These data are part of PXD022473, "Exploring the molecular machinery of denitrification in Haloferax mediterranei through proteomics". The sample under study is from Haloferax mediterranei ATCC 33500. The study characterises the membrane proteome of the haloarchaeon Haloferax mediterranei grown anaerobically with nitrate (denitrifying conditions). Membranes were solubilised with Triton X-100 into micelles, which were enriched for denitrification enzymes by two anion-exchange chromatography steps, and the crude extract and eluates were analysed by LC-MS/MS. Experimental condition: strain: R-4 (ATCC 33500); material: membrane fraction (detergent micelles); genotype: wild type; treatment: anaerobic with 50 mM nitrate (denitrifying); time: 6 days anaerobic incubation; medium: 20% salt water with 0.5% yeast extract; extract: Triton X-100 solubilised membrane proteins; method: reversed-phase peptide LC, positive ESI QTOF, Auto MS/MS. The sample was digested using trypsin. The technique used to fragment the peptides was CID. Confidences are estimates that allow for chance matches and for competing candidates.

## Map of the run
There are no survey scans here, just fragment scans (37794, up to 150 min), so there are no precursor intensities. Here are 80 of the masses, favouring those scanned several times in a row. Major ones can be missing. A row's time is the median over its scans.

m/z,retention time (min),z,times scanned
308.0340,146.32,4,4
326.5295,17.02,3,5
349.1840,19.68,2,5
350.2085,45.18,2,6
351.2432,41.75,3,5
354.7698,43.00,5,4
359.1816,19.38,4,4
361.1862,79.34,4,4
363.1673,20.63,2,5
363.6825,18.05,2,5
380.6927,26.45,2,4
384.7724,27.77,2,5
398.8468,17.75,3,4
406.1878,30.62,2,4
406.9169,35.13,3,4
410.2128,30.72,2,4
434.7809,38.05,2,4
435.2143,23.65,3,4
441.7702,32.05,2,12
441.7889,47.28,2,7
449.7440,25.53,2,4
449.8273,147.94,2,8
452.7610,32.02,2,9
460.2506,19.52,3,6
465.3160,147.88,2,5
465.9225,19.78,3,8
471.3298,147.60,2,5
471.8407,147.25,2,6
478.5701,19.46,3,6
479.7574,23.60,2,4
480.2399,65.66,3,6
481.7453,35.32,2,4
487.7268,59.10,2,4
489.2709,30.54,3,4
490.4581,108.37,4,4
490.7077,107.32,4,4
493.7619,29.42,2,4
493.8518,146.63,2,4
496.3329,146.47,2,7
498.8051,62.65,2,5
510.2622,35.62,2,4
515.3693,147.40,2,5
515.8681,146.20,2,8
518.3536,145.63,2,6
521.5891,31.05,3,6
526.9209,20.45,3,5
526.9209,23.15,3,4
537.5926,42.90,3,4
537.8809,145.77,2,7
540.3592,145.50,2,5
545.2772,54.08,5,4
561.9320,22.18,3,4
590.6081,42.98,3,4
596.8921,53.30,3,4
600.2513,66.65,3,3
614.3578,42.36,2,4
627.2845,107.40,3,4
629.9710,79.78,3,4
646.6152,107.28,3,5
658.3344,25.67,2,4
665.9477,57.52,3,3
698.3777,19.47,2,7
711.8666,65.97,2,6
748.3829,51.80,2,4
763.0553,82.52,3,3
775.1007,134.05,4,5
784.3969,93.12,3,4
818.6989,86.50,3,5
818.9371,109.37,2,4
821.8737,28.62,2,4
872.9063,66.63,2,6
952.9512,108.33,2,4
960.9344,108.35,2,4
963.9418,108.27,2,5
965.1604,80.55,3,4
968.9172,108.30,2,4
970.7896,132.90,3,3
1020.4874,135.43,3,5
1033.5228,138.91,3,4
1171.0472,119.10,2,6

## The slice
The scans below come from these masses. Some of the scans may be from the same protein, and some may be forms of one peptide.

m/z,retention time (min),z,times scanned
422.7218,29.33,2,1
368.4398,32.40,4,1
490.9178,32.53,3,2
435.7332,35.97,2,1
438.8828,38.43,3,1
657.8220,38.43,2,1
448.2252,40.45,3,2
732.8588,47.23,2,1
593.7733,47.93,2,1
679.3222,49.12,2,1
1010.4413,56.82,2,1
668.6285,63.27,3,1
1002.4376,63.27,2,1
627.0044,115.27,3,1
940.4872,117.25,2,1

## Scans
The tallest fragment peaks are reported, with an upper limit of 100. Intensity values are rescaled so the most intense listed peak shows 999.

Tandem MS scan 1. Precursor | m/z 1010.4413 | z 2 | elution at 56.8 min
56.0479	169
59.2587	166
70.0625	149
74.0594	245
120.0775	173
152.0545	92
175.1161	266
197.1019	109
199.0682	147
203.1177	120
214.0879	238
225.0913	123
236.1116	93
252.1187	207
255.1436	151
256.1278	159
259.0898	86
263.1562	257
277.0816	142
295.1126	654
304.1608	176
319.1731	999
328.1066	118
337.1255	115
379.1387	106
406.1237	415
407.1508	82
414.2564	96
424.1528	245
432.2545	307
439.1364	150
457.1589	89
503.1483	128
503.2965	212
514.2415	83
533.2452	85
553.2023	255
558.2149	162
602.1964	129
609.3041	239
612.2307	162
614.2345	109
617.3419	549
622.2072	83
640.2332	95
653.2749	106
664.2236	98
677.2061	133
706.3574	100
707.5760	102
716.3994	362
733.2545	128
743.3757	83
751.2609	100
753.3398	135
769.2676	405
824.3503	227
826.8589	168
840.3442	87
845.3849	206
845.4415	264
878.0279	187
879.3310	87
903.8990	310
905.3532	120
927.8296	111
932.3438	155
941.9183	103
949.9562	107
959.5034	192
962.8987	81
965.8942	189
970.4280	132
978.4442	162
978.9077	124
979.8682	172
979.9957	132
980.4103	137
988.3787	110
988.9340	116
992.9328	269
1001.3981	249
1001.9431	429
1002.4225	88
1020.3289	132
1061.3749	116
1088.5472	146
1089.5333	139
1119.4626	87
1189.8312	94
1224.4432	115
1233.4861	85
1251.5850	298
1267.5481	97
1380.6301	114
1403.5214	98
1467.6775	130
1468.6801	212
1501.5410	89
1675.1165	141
Assignment: FM(+15.99)EESEYENEVNALGSR
Estimated probability: 99%
Next best: -
Peak identities:
ion	m/z
y3	319.17
b2	295.11
y6	617.34
b6	769.27
y7	716.40
y4	432.25
y11	1251.59
y1	175.12
y8	845.44
b4	553.20
b3	424.15
y13 iso1	1468.68
y5	503.30
y9	959.50
a5	612.23
b7	932.34
y10	1088.55
y13	1467.68
b8	1061.37
y12	1380.63
b6-H2O	751.26
b11	1403.52
b5	640.23
b5-H2O	622.21

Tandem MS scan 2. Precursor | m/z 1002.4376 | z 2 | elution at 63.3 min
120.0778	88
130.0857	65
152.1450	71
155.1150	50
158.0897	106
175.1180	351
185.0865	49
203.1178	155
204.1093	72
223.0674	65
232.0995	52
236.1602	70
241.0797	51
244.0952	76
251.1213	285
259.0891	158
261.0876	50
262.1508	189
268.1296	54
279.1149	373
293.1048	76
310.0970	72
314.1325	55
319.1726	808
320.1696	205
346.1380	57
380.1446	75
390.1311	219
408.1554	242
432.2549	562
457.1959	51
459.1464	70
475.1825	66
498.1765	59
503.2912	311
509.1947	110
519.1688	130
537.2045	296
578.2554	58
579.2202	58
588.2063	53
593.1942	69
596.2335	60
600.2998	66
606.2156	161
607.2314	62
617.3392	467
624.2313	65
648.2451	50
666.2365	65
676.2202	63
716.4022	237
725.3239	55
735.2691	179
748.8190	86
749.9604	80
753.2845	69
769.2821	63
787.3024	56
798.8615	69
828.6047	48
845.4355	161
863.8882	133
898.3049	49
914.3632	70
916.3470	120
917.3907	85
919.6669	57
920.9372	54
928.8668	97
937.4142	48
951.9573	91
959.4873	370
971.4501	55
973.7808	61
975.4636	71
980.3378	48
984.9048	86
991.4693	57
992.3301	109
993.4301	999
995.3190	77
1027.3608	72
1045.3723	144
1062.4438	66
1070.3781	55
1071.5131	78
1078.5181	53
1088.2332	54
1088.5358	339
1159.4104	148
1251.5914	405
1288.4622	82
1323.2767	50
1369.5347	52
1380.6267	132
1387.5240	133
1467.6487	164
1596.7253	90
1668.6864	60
Relative to scan 1, the neutral mass is about 16.01 Da lighter. The peaks in common include that scan's y6, y7, y8, y9, y10, y11, y12 and y13. Moved by the same mass: scan 1's b3 to 408.16, b4 to 537.20, b5 to 624.23, b7 to 916.35, b8 to 1045.37.
Assignment: FMEESEYENEVNALGSR
Estimated probability: 99%
Next best: -
Peak identities:
ion	m/z
p-H2O 2+	993.43
y3	319.17
y4	432.25
y6	617.34
y11	1251.59
b2	279.11
y9	959.49
y1	175.12
y10	1088.54
y5	503.29
b4	537.20
a2	251.12
b3	408.16
y7	716.40
internal MEE	390.13
y2	262.15
b6-H2O	735.27
y13	1467.65
y8	845.44
b5-H2O	606.22
internal EE	259.09
b9	1159.41
b8	1045.37
b11	1387.52
y12	1380.63
b7	916.35
y1-NH3	158.09
y14	1596.73
immonium F	120.08
b10	1288.46
y10-NH3	1071.51
internal SEY	380.14
b8-H2O	1027.36
y14 2+	798.86
b6	753.28
y6-NH3	600.30
b5	624.23
b14-NH3	1668.69
a5	596.23
y13-H2O 2+	725.32
b11-H2O	1369.53
internal EE-H2O	241.08
internal ME	261.09

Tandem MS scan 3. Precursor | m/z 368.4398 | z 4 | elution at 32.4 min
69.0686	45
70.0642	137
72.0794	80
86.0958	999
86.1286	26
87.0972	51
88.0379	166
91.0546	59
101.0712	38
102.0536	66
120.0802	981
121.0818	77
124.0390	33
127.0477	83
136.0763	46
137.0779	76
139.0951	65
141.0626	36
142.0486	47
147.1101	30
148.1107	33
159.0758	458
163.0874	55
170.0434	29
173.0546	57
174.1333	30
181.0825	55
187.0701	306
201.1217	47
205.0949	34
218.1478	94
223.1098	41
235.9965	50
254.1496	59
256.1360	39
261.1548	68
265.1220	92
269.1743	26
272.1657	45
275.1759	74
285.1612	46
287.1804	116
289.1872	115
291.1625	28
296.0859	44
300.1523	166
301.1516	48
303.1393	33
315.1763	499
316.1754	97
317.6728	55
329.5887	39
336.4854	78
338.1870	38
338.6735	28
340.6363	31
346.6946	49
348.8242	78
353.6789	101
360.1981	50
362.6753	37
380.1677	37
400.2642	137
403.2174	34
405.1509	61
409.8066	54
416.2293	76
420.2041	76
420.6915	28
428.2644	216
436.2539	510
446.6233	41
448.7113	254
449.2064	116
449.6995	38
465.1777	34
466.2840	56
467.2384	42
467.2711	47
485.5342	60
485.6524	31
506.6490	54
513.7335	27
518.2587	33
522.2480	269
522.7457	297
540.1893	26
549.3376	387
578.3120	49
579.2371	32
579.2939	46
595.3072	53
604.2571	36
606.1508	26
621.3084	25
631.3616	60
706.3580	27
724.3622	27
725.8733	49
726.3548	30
Assignment: RSALFGDEEYRK
Estimated probability: 99%
Next best: -
Peak identities:
ion	m/z
immonium L/I	86.10
immonium F	120.08
b3	315.18
y8 2+ iso1	522.75
y8 2+	522.25
y7 2+	448.71
b4	428.26
a3	287.18
y5-H2O 2+	353.68
immonium F iso1	121.08
y6 2+	420.20
y3	466.28
immonium Y	136.08
y1	147.11
y5	724.36
y5-H2O	706.36
y8-NH3 2+	513.73

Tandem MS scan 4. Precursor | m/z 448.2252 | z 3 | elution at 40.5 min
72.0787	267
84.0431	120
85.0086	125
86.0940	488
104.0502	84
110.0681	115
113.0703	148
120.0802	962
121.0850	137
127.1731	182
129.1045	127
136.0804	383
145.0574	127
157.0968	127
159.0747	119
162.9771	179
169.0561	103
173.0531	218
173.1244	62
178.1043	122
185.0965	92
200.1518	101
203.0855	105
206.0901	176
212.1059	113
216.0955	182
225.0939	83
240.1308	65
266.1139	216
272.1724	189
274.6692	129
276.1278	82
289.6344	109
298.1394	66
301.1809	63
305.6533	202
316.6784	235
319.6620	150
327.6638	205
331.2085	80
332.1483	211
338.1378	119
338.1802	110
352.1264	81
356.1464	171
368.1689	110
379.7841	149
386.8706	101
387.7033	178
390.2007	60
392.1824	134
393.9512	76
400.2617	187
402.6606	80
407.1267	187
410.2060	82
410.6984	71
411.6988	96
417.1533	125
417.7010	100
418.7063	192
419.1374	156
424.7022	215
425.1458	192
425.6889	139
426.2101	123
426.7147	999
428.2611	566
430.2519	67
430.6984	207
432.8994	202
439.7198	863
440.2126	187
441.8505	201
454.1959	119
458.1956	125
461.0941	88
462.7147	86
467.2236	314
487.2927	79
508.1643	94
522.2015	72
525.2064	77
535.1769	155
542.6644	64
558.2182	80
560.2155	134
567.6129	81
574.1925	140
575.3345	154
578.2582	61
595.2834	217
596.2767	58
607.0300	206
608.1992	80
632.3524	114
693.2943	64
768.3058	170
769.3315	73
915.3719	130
Assignment: RSALFGDEEYR
Estimated probability: 90%
Next best: -
Peak identities:
ion	m/z
immonium F	120.08
b4	428.26
immonium L/I	86.09
y3	467.22
b6 2+	316.68
y5 2+	356.15
y6	768.31
b5	575.33
immonium F iso1	121.09
y7	915.37
y7 2+	458.20
immonium E-H2O	84.04
b6	632.35
y2	338.18
y4-H2O 2+	289.63
y5-H2O	693.29
y4-H2O	578.26
y4	596.28

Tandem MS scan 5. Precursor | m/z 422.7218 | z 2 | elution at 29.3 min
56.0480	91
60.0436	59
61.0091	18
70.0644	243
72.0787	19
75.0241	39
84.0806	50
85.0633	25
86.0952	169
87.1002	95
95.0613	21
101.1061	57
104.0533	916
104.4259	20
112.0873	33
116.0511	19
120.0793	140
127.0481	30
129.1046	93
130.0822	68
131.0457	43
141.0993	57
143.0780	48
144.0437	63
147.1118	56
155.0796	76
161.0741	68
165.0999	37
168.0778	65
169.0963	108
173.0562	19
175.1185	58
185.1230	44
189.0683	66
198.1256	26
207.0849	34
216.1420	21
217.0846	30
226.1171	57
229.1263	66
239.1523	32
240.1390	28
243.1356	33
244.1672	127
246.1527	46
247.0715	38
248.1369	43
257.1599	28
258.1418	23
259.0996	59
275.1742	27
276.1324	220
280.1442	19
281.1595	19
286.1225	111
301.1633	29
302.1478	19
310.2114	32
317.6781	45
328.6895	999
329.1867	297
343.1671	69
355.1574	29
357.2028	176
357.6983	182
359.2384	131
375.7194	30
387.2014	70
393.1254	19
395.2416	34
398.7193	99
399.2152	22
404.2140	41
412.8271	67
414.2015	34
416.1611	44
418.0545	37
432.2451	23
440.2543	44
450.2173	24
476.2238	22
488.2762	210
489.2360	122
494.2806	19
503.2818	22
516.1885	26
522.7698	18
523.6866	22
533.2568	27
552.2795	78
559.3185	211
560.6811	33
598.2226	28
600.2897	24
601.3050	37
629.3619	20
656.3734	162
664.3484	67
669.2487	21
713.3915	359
Assignment: MGPAEIAR
Estimated probability: 99%
Next best: -
Peak identities:
ion	m/z
y6 2+	328.69
immonium M	104.05
y7	713.39
immonium P	70.06
y5	559.32
y4	488.28
y7 2+	357.20
immonium L/I	86.10
y6	656.37
y3	359.24
b3	286.12
internal PA	169.10
internal GP	155.08
a2	161.07
y2-NH3	229.13
b2	189.07
y1	175.12
internal GPA	226.12
y2	246.15
p-NH3 2+	414.20
internal EI	243.14
immonium R-NH3	112.09
internal GPAE	355.16

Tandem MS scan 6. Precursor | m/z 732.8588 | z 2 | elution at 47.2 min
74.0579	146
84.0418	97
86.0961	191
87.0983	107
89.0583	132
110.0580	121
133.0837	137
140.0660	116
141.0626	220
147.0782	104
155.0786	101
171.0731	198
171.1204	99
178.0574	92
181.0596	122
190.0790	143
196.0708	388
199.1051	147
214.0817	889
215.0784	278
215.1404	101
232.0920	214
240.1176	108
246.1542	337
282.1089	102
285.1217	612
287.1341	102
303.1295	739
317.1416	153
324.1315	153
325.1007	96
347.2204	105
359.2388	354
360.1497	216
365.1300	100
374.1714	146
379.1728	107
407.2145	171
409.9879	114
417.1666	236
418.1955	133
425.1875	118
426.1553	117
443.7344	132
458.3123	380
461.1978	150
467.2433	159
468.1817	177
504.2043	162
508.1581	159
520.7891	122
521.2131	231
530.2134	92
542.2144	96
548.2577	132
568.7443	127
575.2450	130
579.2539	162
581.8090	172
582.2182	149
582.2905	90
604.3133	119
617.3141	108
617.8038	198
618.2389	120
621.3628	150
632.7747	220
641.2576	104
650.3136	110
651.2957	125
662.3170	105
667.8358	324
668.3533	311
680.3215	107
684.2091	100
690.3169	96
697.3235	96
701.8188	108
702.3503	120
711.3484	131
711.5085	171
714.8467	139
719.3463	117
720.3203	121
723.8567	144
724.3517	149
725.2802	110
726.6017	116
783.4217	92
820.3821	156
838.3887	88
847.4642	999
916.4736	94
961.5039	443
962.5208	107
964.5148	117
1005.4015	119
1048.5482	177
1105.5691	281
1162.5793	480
Assignment: (+43.01)-STAGGSNPEYVIAR
Estimated probability: 90%
Next best: -
Peak identities:
ion	m/z
y7	847.46
b2-H2O	214.08
b3	303.13
b3-H2O	285.12
y11	1162.58
y8	961.50
y4	458.31
y3	359.24
y2	246.15
y13 2+	667.84
y10	1105.57
b5	417.17
b4	360.15
b2	232.09
immonium L/I	86.10
y9	1048.55
b6	504.20
y5	621.36
p-NH3 2+	724.35
p-H2O 2+	723.86
b7	618.24
y12 2+	617.31
internal TAGG	287.13

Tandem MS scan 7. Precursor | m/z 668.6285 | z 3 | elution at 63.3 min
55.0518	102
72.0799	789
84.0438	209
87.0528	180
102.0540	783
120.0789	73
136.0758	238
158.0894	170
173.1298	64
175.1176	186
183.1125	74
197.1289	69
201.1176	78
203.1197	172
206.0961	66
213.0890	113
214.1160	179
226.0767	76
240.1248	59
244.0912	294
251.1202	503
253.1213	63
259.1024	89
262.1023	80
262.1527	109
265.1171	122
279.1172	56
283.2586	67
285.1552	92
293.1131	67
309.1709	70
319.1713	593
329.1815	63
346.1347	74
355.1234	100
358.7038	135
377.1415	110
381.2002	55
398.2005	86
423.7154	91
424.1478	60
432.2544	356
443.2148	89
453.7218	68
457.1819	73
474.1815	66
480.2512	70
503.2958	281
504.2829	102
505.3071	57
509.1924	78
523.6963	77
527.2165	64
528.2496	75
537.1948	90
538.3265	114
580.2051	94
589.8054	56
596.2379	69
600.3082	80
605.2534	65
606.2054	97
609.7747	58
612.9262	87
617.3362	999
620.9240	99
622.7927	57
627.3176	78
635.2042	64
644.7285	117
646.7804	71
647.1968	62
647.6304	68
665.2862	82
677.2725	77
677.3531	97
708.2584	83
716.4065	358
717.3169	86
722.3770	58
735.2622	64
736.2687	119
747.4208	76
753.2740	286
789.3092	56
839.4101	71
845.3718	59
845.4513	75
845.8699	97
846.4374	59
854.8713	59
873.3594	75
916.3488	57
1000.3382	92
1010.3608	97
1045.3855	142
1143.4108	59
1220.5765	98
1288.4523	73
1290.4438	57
The same neutral mass as scan 2, at another charge and at about the same time. Shared peaks include that scan's y1, y2, y3, y4, y5, y6, y7 and y8.
Assignment: FMEESEYENEVNALGSR
Estimated probability: 99%
Next best: -
Peak identities:
ion	m/z
y6	617.34
immonium V	72.08
immonium E	102.05
y3	319.17
a2	251.12
y7	716.41
y4	432.25
internal EN	244.09
b6	753.27
y5	503.30
immonium Y	136.08
immonium E-H2O	84.04
y1	175.12
y1-NH3	158.09
b8	1045.39
y7 2+	358.70
internal EY-CO	265.12
y2	262.15
internal VNA	285.16
b4	537.19
y6-NH3	600.31
y8	845.45
immonium F	120.08
b10	1288.45
y9 2+	480.25
y6 2+	309.17
internal EY	293.11
b6-H2O	735.26
internal ALGS	329.18
y15-NH3 2+	854.87
b7	916.35
b2	279.12

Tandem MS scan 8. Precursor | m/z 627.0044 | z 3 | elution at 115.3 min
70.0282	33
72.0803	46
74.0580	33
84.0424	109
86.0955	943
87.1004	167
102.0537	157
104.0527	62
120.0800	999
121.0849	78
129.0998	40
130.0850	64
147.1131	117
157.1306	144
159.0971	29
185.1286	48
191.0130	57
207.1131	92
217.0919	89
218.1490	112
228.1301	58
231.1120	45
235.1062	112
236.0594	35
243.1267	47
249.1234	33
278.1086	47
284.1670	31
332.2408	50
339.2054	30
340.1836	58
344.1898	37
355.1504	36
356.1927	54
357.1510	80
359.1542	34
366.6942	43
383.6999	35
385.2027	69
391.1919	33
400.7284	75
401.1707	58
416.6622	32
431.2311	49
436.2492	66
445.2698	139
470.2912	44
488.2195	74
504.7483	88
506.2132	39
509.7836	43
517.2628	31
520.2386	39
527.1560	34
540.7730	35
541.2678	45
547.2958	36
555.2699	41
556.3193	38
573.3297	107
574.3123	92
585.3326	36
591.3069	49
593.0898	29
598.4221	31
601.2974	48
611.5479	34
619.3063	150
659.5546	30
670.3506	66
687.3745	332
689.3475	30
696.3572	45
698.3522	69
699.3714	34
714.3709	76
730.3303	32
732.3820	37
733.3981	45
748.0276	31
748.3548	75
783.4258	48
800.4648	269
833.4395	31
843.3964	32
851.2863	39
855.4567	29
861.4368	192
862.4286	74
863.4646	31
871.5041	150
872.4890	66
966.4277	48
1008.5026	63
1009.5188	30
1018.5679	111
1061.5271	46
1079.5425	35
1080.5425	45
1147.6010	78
Assignment: FSGVDLIEFALNQNLAK
Estimated probability: 99%
Next best: -
Peak identities:
ion	m/z
immonium F	120.08
immonium L/I	86.10
y6	687.37
y7	800.46
b8	861.44
immonium L/I iso1	87.10
immonium E	102.05
y8	871.50
b6	619.31
y4	445.27
y1	147.11
b2	235.11
y2	218.15
y9	1018.57
y5	573.33
y10 2+	574.31
a2	207.11
b2-H2O	217.09
internal NQN	357.15
y10	1147.60
immonium F iso1	121.08
b7-H2O	714.37
y7 2+	400.73
b5-H2O	488.22
internal GVDL	385.20
y6-NH3	670.35
y8 2+	436.25
y1-NH3	130.09
b9	1008.50
internal LNQ	356.19
a6	591.31
y7-NH3	783.43
internal AL	185.13
b6-H2O	601.30
immonium V	72.08
b10-H2O	1061.53
b10 iso1	1080.54
y9 2+	509.78
y1-H2O	129.10
b5	506.21
y5-NH3	556.32
b7	732.38
y6 2+	344.19
b10	1079.54
internal SGVD	359.15
b4	391.19
a8	833.44

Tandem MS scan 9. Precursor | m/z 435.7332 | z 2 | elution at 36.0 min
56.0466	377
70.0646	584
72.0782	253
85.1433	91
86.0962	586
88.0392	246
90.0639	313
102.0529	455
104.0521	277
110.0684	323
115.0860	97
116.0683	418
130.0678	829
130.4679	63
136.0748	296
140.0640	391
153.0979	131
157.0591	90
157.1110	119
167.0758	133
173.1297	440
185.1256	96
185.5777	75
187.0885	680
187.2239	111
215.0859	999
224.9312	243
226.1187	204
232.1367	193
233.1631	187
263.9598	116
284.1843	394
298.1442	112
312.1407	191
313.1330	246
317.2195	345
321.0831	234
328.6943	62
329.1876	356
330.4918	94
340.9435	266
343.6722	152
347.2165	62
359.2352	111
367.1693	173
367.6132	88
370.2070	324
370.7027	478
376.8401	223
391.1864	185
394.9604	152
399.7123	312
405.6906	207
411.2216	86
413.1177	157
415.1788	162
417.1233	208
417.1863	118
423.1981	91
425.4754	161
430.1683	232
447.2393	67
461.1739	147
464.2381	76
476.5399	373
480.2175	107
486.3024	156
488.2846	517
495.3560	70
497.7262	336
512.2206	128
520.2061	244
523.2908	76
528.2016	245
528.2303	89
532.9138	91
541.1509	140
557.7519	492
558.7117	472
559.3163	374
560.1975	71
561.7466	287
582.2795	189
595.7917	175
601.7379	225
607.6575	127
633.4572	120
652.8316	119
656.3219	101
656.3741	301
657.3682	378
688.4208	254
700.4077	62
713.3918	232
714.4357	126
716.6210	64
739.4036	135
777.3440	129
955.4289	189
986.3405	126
Compared with scan 5, the neutral mass is about 26.02 Da heavier. The peaks in common include that scan's y3, y4, y5, y6, y6 2+ and y7. Shifted by that mass: scan 5's b2 to 215.09, b3 to 312.14.
Assignment: (+26.02)-MGPAEIAR
Estimated probability: 85%
Next best: -
Peak identities:
ion	m/z
b2	215.09
a1	130.07
a2	187.09
immonium L/I	86.10
immonium P	70.06
y4	488.28
y5	559.32
y6	656.37
immonium M	104.05
y7	713.39
internal GPA	226.12
b3	312.14
b5	512.22
y3	359.24
y6 2+	328.69

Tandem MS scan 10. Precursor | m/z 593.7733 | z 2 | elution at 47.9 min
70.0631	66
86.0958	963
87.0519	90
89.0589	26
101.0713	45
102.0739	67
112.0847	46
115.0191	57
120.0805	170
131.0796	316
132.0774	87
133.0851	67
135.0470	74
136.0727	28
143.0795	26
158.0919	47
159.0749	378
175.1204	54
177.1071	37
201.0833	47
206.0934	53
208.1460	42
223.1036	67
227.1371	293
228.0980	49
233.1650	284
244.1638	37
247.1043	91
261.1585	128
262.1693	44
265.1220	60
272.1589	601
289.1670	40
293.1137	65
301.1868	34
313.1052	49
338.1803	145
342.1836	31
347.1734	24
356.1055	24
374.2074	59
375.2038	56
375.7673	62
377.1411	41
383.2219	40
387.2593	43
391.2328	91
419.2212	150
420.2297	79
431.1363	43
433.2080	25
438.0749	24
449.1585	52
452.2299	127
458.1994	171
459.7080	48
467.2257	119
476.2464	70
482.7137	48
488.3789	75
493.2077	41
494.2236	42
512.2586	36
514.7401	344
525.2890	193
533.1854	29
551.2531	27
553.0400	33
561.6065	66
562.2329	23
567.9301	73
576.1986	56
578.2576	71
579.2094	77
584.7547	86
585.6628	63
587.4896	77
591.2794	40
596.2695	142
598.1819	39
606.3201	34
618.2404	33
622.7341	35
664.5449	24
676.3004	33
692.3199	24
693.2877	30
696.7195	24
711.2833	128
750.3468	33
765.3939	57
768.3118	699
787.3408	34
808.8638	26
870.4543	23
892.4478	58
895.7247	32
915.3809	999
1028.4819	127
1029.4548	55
Compared with scan 4, this peptide measures about 156.12 Da lighter. Shared peaks include scan 4's y2, y3, y4, y6, y7 and y7 2+. Shifted by that mass: scan 4's b5 to 419.22 (b4 here).
Assignment: SALFGDEEYR
Estimated probability: 99%
Next best: -
Peak identities:
ion	m/z
y7	915.38
immonium L/I	86.10
y6	768.31
b3	272.16
b2	159.07
y8 2+	514.74
a2	131.08
internal LF-CO	233.17
y7 2+	458.20
immonium F	120.08
b4	419.22
y2	338.18
y4	596.27
y5	711.28
internal LF	261.16
y8	1028.48
y3	467.23
a4	391.23
y4-H2O	578.26
b5	476.25
internal EY	293.11
y1	175.12
y1-NH3	158.09
internal GDEE	431.14
b6	591.28
a3	244.16
y5-H2O	693.29
immonium Y	136.07
internal LFGD	433.21

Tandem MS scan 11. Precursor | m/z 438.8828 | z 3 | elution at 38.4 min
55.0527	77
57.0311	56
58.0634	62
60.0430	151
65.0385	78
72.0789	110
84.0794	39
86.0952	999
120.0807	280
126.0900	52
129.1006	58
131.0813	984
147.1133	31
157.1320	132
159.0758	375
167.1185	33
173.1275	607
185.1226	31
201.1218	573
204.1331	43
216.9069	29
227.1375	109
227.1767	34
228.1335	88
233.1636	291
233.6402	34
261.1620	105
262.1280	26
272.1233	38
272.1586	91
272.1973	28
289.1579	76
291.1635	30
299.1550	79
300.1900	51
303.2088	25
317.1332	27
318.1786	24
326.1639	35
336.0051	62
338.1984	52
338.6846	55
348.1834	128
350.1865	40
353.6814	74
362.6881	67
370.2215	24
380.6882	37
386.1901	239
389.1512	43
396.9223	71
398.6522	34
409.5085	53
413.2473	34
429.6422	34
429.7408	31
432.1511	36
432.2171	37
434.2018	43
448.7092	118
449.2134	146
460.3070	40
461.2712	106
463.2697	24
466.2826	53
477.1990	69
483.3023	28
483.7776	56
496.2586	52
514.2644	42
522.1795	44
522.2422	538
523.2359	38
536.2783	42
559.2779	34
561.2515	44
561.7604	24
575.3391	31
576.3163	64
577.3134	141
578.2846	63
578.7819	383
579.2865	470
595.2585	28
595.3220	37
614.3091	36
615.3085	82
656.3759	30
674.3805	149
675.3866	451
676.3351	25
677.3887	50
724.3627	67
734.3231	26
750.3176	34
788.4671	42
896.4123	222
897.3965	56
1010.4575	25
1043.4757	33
Relative to scan 10, this peptide measures about 128.09 Da heavier. Recurring here: scan 10's b2 and b3. Moved by the same mass: that scan's y1 to 303.21 (y2 here), y2 to 466.28 (y3 here), y3 to 595.32 (y4 here), y4 to 724.36 (y5 here), y6 to 896.41 (y7 here).
Assignment: SALFGDEEYRK
Estimated probability: 99%
Next best: -
Peak identities:
ion	m/z
immonium L/I	86.10
a2	131.08
y8 2+	522.24
y9 2+ iso1	579.29
y9 2+	578.78
b2	159.08
internal LF-CO	233.16
immonium F	120.08
y9 3+	386.19
y7	896.41
internal EYR	449.21
y4-H2O	577.31
y7 2+	448.71
internal LF	261.16
b3	272.16
y4-H2O 2+	289.16
y5-H2O 2+	353.68
y5 2+	362.69
y5	724.36
y4-NH3	578.28
y1-H2O	129.10
y3	466.28
immonium K-NH3	84.08
y4	595.32
y10 2+	614.31
y3 2+	233.64
y8	1043.48
y1	147.11
y2	303.21
internal LFG	318.18

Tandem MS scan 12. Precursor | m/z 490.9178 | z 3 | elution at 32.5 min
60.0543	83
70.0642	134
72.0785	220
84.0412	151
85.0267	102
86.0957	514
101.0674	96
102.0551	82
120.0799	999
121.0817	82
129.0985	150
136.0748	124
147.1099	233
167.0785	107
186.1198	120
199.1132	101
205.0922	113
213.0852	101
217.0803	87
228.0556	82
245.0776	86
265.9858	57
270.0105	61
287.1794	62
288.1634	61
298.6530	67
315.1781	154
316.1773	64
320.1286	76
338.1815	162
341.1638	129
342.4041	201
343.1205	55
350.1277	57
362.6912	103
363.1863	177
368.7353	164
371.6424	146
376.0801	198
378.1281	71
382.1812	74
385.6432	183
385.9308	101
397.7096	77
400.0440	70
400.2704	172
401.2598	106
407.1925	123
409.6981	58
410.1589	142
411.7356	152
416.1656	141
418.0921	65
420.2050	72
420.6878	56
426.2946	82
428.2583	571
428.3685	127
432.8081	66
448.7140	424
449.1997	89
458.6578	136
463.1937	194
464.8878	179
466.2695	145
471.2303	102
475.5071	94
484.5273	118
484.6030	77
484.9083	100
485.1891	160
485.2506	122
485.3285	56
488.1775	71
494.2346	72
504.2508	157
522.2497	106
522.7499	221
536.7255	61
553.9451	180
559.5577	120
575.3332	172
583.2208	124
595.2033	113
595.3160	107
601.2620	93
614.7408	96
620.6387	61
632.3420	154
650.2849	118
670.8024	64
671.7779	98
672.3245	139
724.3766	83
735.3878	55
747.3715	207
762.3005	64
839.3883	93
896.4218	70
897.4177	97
The same neutral mass as scan 3, in a different charge state and at about the same time. Shared peaks include that scan's b3, b4, y1, y5, y6 2+, y7 2+ and y8 2+.
Assignment: RSALFGDEEYRK
Estimated probability: 99%
Next best: -
Peak identities:
ion	m/z
immonium F	120.08
b4	428.26
immonium L/I	86.10
y7 2+	448.71
y1	147.11
b7	747.37
b5	575.33
b6	632.34
b3	315.18
y3	466.27
immonium Y	136.07
y4	595.32
y8 2+	522.25
y5 2+	362.69
p-H2O 3+	484.91
y6	839.39
y5	724.38
immonium F iso1	121.08
immonium E	102.06
b9-H2O 2+	494.23
y6 2+	420.21
y7	896.42
a3	287.18
b5 2+	288.16

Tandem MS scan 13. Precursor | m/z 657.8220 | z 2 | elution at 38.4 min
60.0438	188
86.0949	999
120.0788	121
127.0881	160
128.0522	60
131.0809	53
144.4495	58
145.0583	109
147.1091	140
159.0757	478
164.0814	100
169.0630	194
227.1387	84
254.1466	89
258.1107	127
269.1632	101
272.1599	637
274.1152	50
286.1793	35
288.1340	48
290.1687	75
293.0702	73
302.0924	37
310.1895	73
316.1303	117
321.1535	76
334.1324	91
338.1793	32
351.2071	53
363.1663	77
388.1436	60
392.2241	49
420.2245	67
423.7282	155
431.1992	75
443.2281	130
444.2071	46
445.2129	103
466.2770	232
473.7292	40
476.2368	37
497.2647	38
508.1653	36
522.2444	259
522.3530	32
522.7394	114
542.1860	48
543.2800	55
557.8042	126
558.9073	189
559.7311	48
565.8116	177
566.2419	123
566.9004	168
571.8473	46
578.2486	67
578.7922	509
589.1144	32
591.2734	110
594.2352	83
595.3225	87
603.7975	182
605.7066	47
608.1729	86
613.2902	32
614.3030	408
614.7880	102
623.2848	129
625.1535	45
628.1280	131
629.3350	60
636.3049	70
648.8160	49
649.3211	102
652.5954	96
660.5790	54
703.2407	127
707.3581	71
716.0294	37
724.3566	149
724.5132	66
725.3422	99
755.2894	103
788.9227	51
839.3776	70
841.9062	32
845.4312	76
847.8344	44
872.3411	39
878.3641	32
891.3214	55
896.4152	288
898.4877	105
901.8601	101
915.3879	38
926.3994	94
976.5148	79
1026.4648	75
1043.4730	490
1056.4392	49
Same neutral mass as scan 11, in a different charge state and at about the same time. The peaks in common include that scan's y3, y4, y5, y7, y8, y8 2+, y9 2+ and y10 2+.
Assignment: SALFGDEEYRK
Estimated probability: 99%
Next best: -
Peak identities:
ion	m/z
immonium L/I	86.09
b3	272.16
y9 2+	578.79
y8	1043.47
b2	159.08
y10 2+	614.30
y7	896.42
y8 2+	522.24
y3	466.28
a1	60.04
y5	724.36
immonium F	120.08
b6	591.27
b3-H2O	254.15
y4	595.32
y8-NH3	1026.46
y6	839.38
a2	131.08
p-H2O 2+	648.82

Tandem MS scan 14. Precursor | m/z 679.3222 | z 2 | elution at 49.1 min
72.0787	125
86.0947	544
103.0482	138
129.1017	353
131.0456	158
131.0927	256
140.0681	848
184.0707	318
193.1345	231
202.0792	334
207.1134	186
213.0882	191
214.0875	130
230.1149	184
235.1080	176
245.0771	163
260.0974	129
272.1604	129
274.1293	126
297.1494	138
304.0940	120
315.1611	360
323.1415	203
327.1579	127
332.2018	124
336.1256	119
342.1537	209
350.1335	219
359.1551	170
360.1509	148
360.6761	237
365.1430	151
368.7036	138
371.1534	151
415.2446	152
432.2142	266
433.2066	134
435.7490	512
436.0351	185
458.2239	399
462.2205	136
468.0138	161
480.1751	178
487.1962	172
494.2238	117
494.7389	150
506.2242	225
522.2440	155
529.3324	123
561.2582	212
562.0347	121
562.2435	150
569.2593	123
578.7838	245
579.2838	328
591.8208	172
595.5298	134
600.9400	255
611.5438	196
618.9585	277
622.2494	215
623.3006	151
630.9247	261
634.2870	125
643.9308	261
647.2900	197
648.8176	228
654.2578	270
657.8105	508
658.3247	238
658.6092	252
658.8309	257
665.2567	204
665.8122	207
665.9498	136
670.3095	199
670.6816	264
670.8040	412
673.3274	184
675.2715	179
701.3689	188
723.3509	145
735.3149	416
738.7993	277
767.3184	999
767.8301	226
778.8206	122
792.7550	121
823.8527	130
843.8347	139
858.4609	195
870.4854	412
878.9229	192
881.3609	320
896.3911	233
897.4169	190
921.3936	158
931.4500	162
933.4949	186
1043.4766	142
Assignment: unassigned

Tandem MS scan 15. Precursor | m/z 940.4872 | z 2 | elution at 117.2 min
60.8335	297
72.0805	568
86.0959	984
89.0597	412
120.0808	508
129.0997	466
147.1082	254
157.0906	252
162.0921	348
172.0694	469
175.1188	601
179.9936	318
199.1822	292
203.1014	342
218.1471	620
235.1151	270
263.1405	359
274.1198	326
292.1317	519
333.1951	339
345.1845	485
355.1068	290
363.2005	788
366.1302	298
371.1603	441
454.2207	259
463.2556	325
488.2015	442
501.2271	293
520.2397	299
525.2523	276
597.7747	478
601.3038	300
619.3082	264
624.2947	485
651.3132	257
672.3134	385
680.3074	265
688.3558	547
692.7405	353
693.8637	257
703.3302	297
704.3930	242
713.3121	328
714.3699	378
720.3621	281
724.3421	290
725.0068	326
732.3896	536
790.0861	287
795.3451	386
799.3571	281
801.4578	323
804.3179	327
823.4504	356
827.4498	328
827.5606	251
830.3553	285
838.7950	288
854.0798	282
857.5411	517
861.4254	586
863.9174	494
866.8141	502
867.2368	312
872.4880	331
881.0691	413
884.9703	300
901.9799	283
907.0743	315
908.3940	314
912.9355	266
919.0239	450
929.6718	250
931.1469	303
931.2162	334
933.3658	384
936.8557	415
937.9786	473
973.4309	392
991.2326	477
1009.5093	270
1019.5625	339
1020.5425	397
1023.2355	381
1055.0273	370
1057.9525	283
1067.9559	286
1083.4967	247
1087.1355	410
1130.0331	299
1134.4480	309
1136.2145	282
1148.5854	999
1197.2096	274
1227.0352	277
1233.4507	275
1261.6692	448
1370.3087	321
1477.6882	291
Assignment: FSGVDLIEFALN(+0.98)QNLAK
Estimated probability: 30%
Next best: FSGVDLIEFALNQN(+0.98)LAK [30%]; FSGVDLIEFALNQ(+0.98)NLAK [25%]
Peak identities under the best match:
ion	m/z
y10	1148.59
immonium L/I	86.10
y2	218.15
b8	861.43
immonium V	72.08
y6	688.36
b7	732.39
b3	292.13
immonium F	120.08
y11	1261.67
b7-H2O	714.37
y15 2+	823.45
y9	1019.56
y8	872.49
b3-H2O	274.12
y7	801.46
b6-H2O	601.30
b6	619.31
a7	704.39

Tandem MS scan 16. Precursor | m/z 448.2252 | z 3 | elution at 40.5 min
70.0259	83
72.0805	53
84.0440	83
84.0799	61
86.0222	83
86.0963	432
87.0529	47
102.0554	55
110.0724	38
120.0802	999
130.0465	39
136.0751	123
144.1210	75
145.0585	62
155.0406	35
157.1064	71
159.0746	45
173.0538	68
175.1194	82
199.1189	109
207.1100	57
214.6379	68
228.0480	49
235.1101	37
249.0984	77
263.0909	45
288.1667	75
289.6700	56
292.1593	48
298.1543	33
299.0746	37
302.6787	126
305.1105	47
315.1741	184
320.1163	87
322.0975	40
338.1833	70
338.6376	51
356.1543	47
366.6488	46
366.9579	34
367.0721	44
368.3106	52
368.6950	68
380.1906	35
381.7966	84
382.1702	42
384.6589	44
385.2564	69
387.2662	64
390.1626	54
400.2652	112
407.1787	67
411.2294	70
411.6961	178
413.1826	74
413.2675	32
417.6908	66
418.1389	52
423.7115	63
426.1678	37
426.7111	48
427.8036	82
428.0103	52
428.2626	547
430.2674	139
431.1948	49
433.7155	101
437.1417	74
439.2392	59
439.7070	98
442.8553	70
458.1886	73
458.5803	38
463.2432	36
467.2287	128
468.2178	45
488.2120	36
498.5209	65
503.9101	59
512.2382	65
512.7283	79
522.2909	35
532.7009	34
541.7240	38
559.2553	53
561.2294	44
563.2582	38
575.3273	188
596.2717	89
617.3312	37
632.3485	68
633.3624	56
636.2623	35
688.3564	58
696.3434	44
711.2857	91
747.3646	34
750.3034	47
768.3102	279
The same precursor as scan 4 and at about the same time. Shared peaks include scan 4's b5, b6, y2, y3, y4, y5 2+, y6 and y7 2+.
Assignment: RSALFGDEEYR
Estimated probability: 90%
Next best: -
Peak identities:
ion	m/z
immonium F	120.08
b4	428.26
immonium L/I	86.10
y6	768.31
b5	575.33
b3	315.17
y3	467.23
immonium Y	136.08
a4	400.27
y5	711.29
y4	596.27
immonium E-H2O	84.04
y1	175.12
b5 2+	288.17
y7 2+	458.19
y1-H2O	157.11
y2	338.18
b4-NH3	411.23
b4 2+	214.64
internal GD	173.05
b6	632.35
internal GD-CO	145.06
immonium E	102.06
y6-H2O	750.30
y5 2+	356.15
internal SA	159.07
y6 2+	384.66
b7	747.36
b3-NH3	298.15

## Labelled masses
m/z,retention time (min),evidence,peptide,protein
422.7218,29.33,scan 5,MGPAEIAR,atpC
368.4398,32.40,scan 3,RSALFGDEEYRK,atpC
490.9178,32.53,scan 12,RSALFGDEEYRK,atpC
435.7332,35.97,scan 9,(+26.02)-MGPAEIAR,atpC
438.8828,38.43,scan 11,SALFGDEEYRK,atpC
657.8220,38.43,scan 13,SALFGDEEYRK,atpC
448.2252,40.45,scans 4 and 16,RSALFGDEEYR,atpC
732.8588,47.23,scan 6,(+43.01)-STAGGSNPEYVIAR,atpC
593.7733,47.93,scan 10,SALFGDEEYR,atpC
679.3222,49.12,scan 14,unassigned,-
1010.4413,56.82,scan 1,FM(+15.99)EESEYENEVNALGSR,atpC
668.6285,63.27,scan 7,FMEESEYENEVNALGSR,atpC
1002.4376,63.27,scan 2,FMEESEYENEVNALGSR,atpC
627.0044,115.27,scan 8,FSGVDLIEFALNQNLAK,atpC
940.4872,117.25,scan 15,FSGVDLIEFALN(+0.98)QNLAK (site uncertain),atpC

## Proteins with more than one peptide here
- Scans 1, 2, 3, 4, 5, 6, 7, 8, 9, 10, 11, 12, 13, 15 and 16: 8 peptides of A-type ATP synthase subunit C (atpC, I3R1C9). These scans cover residues 2-15, 20-31 and 35-76 of its 348 residues.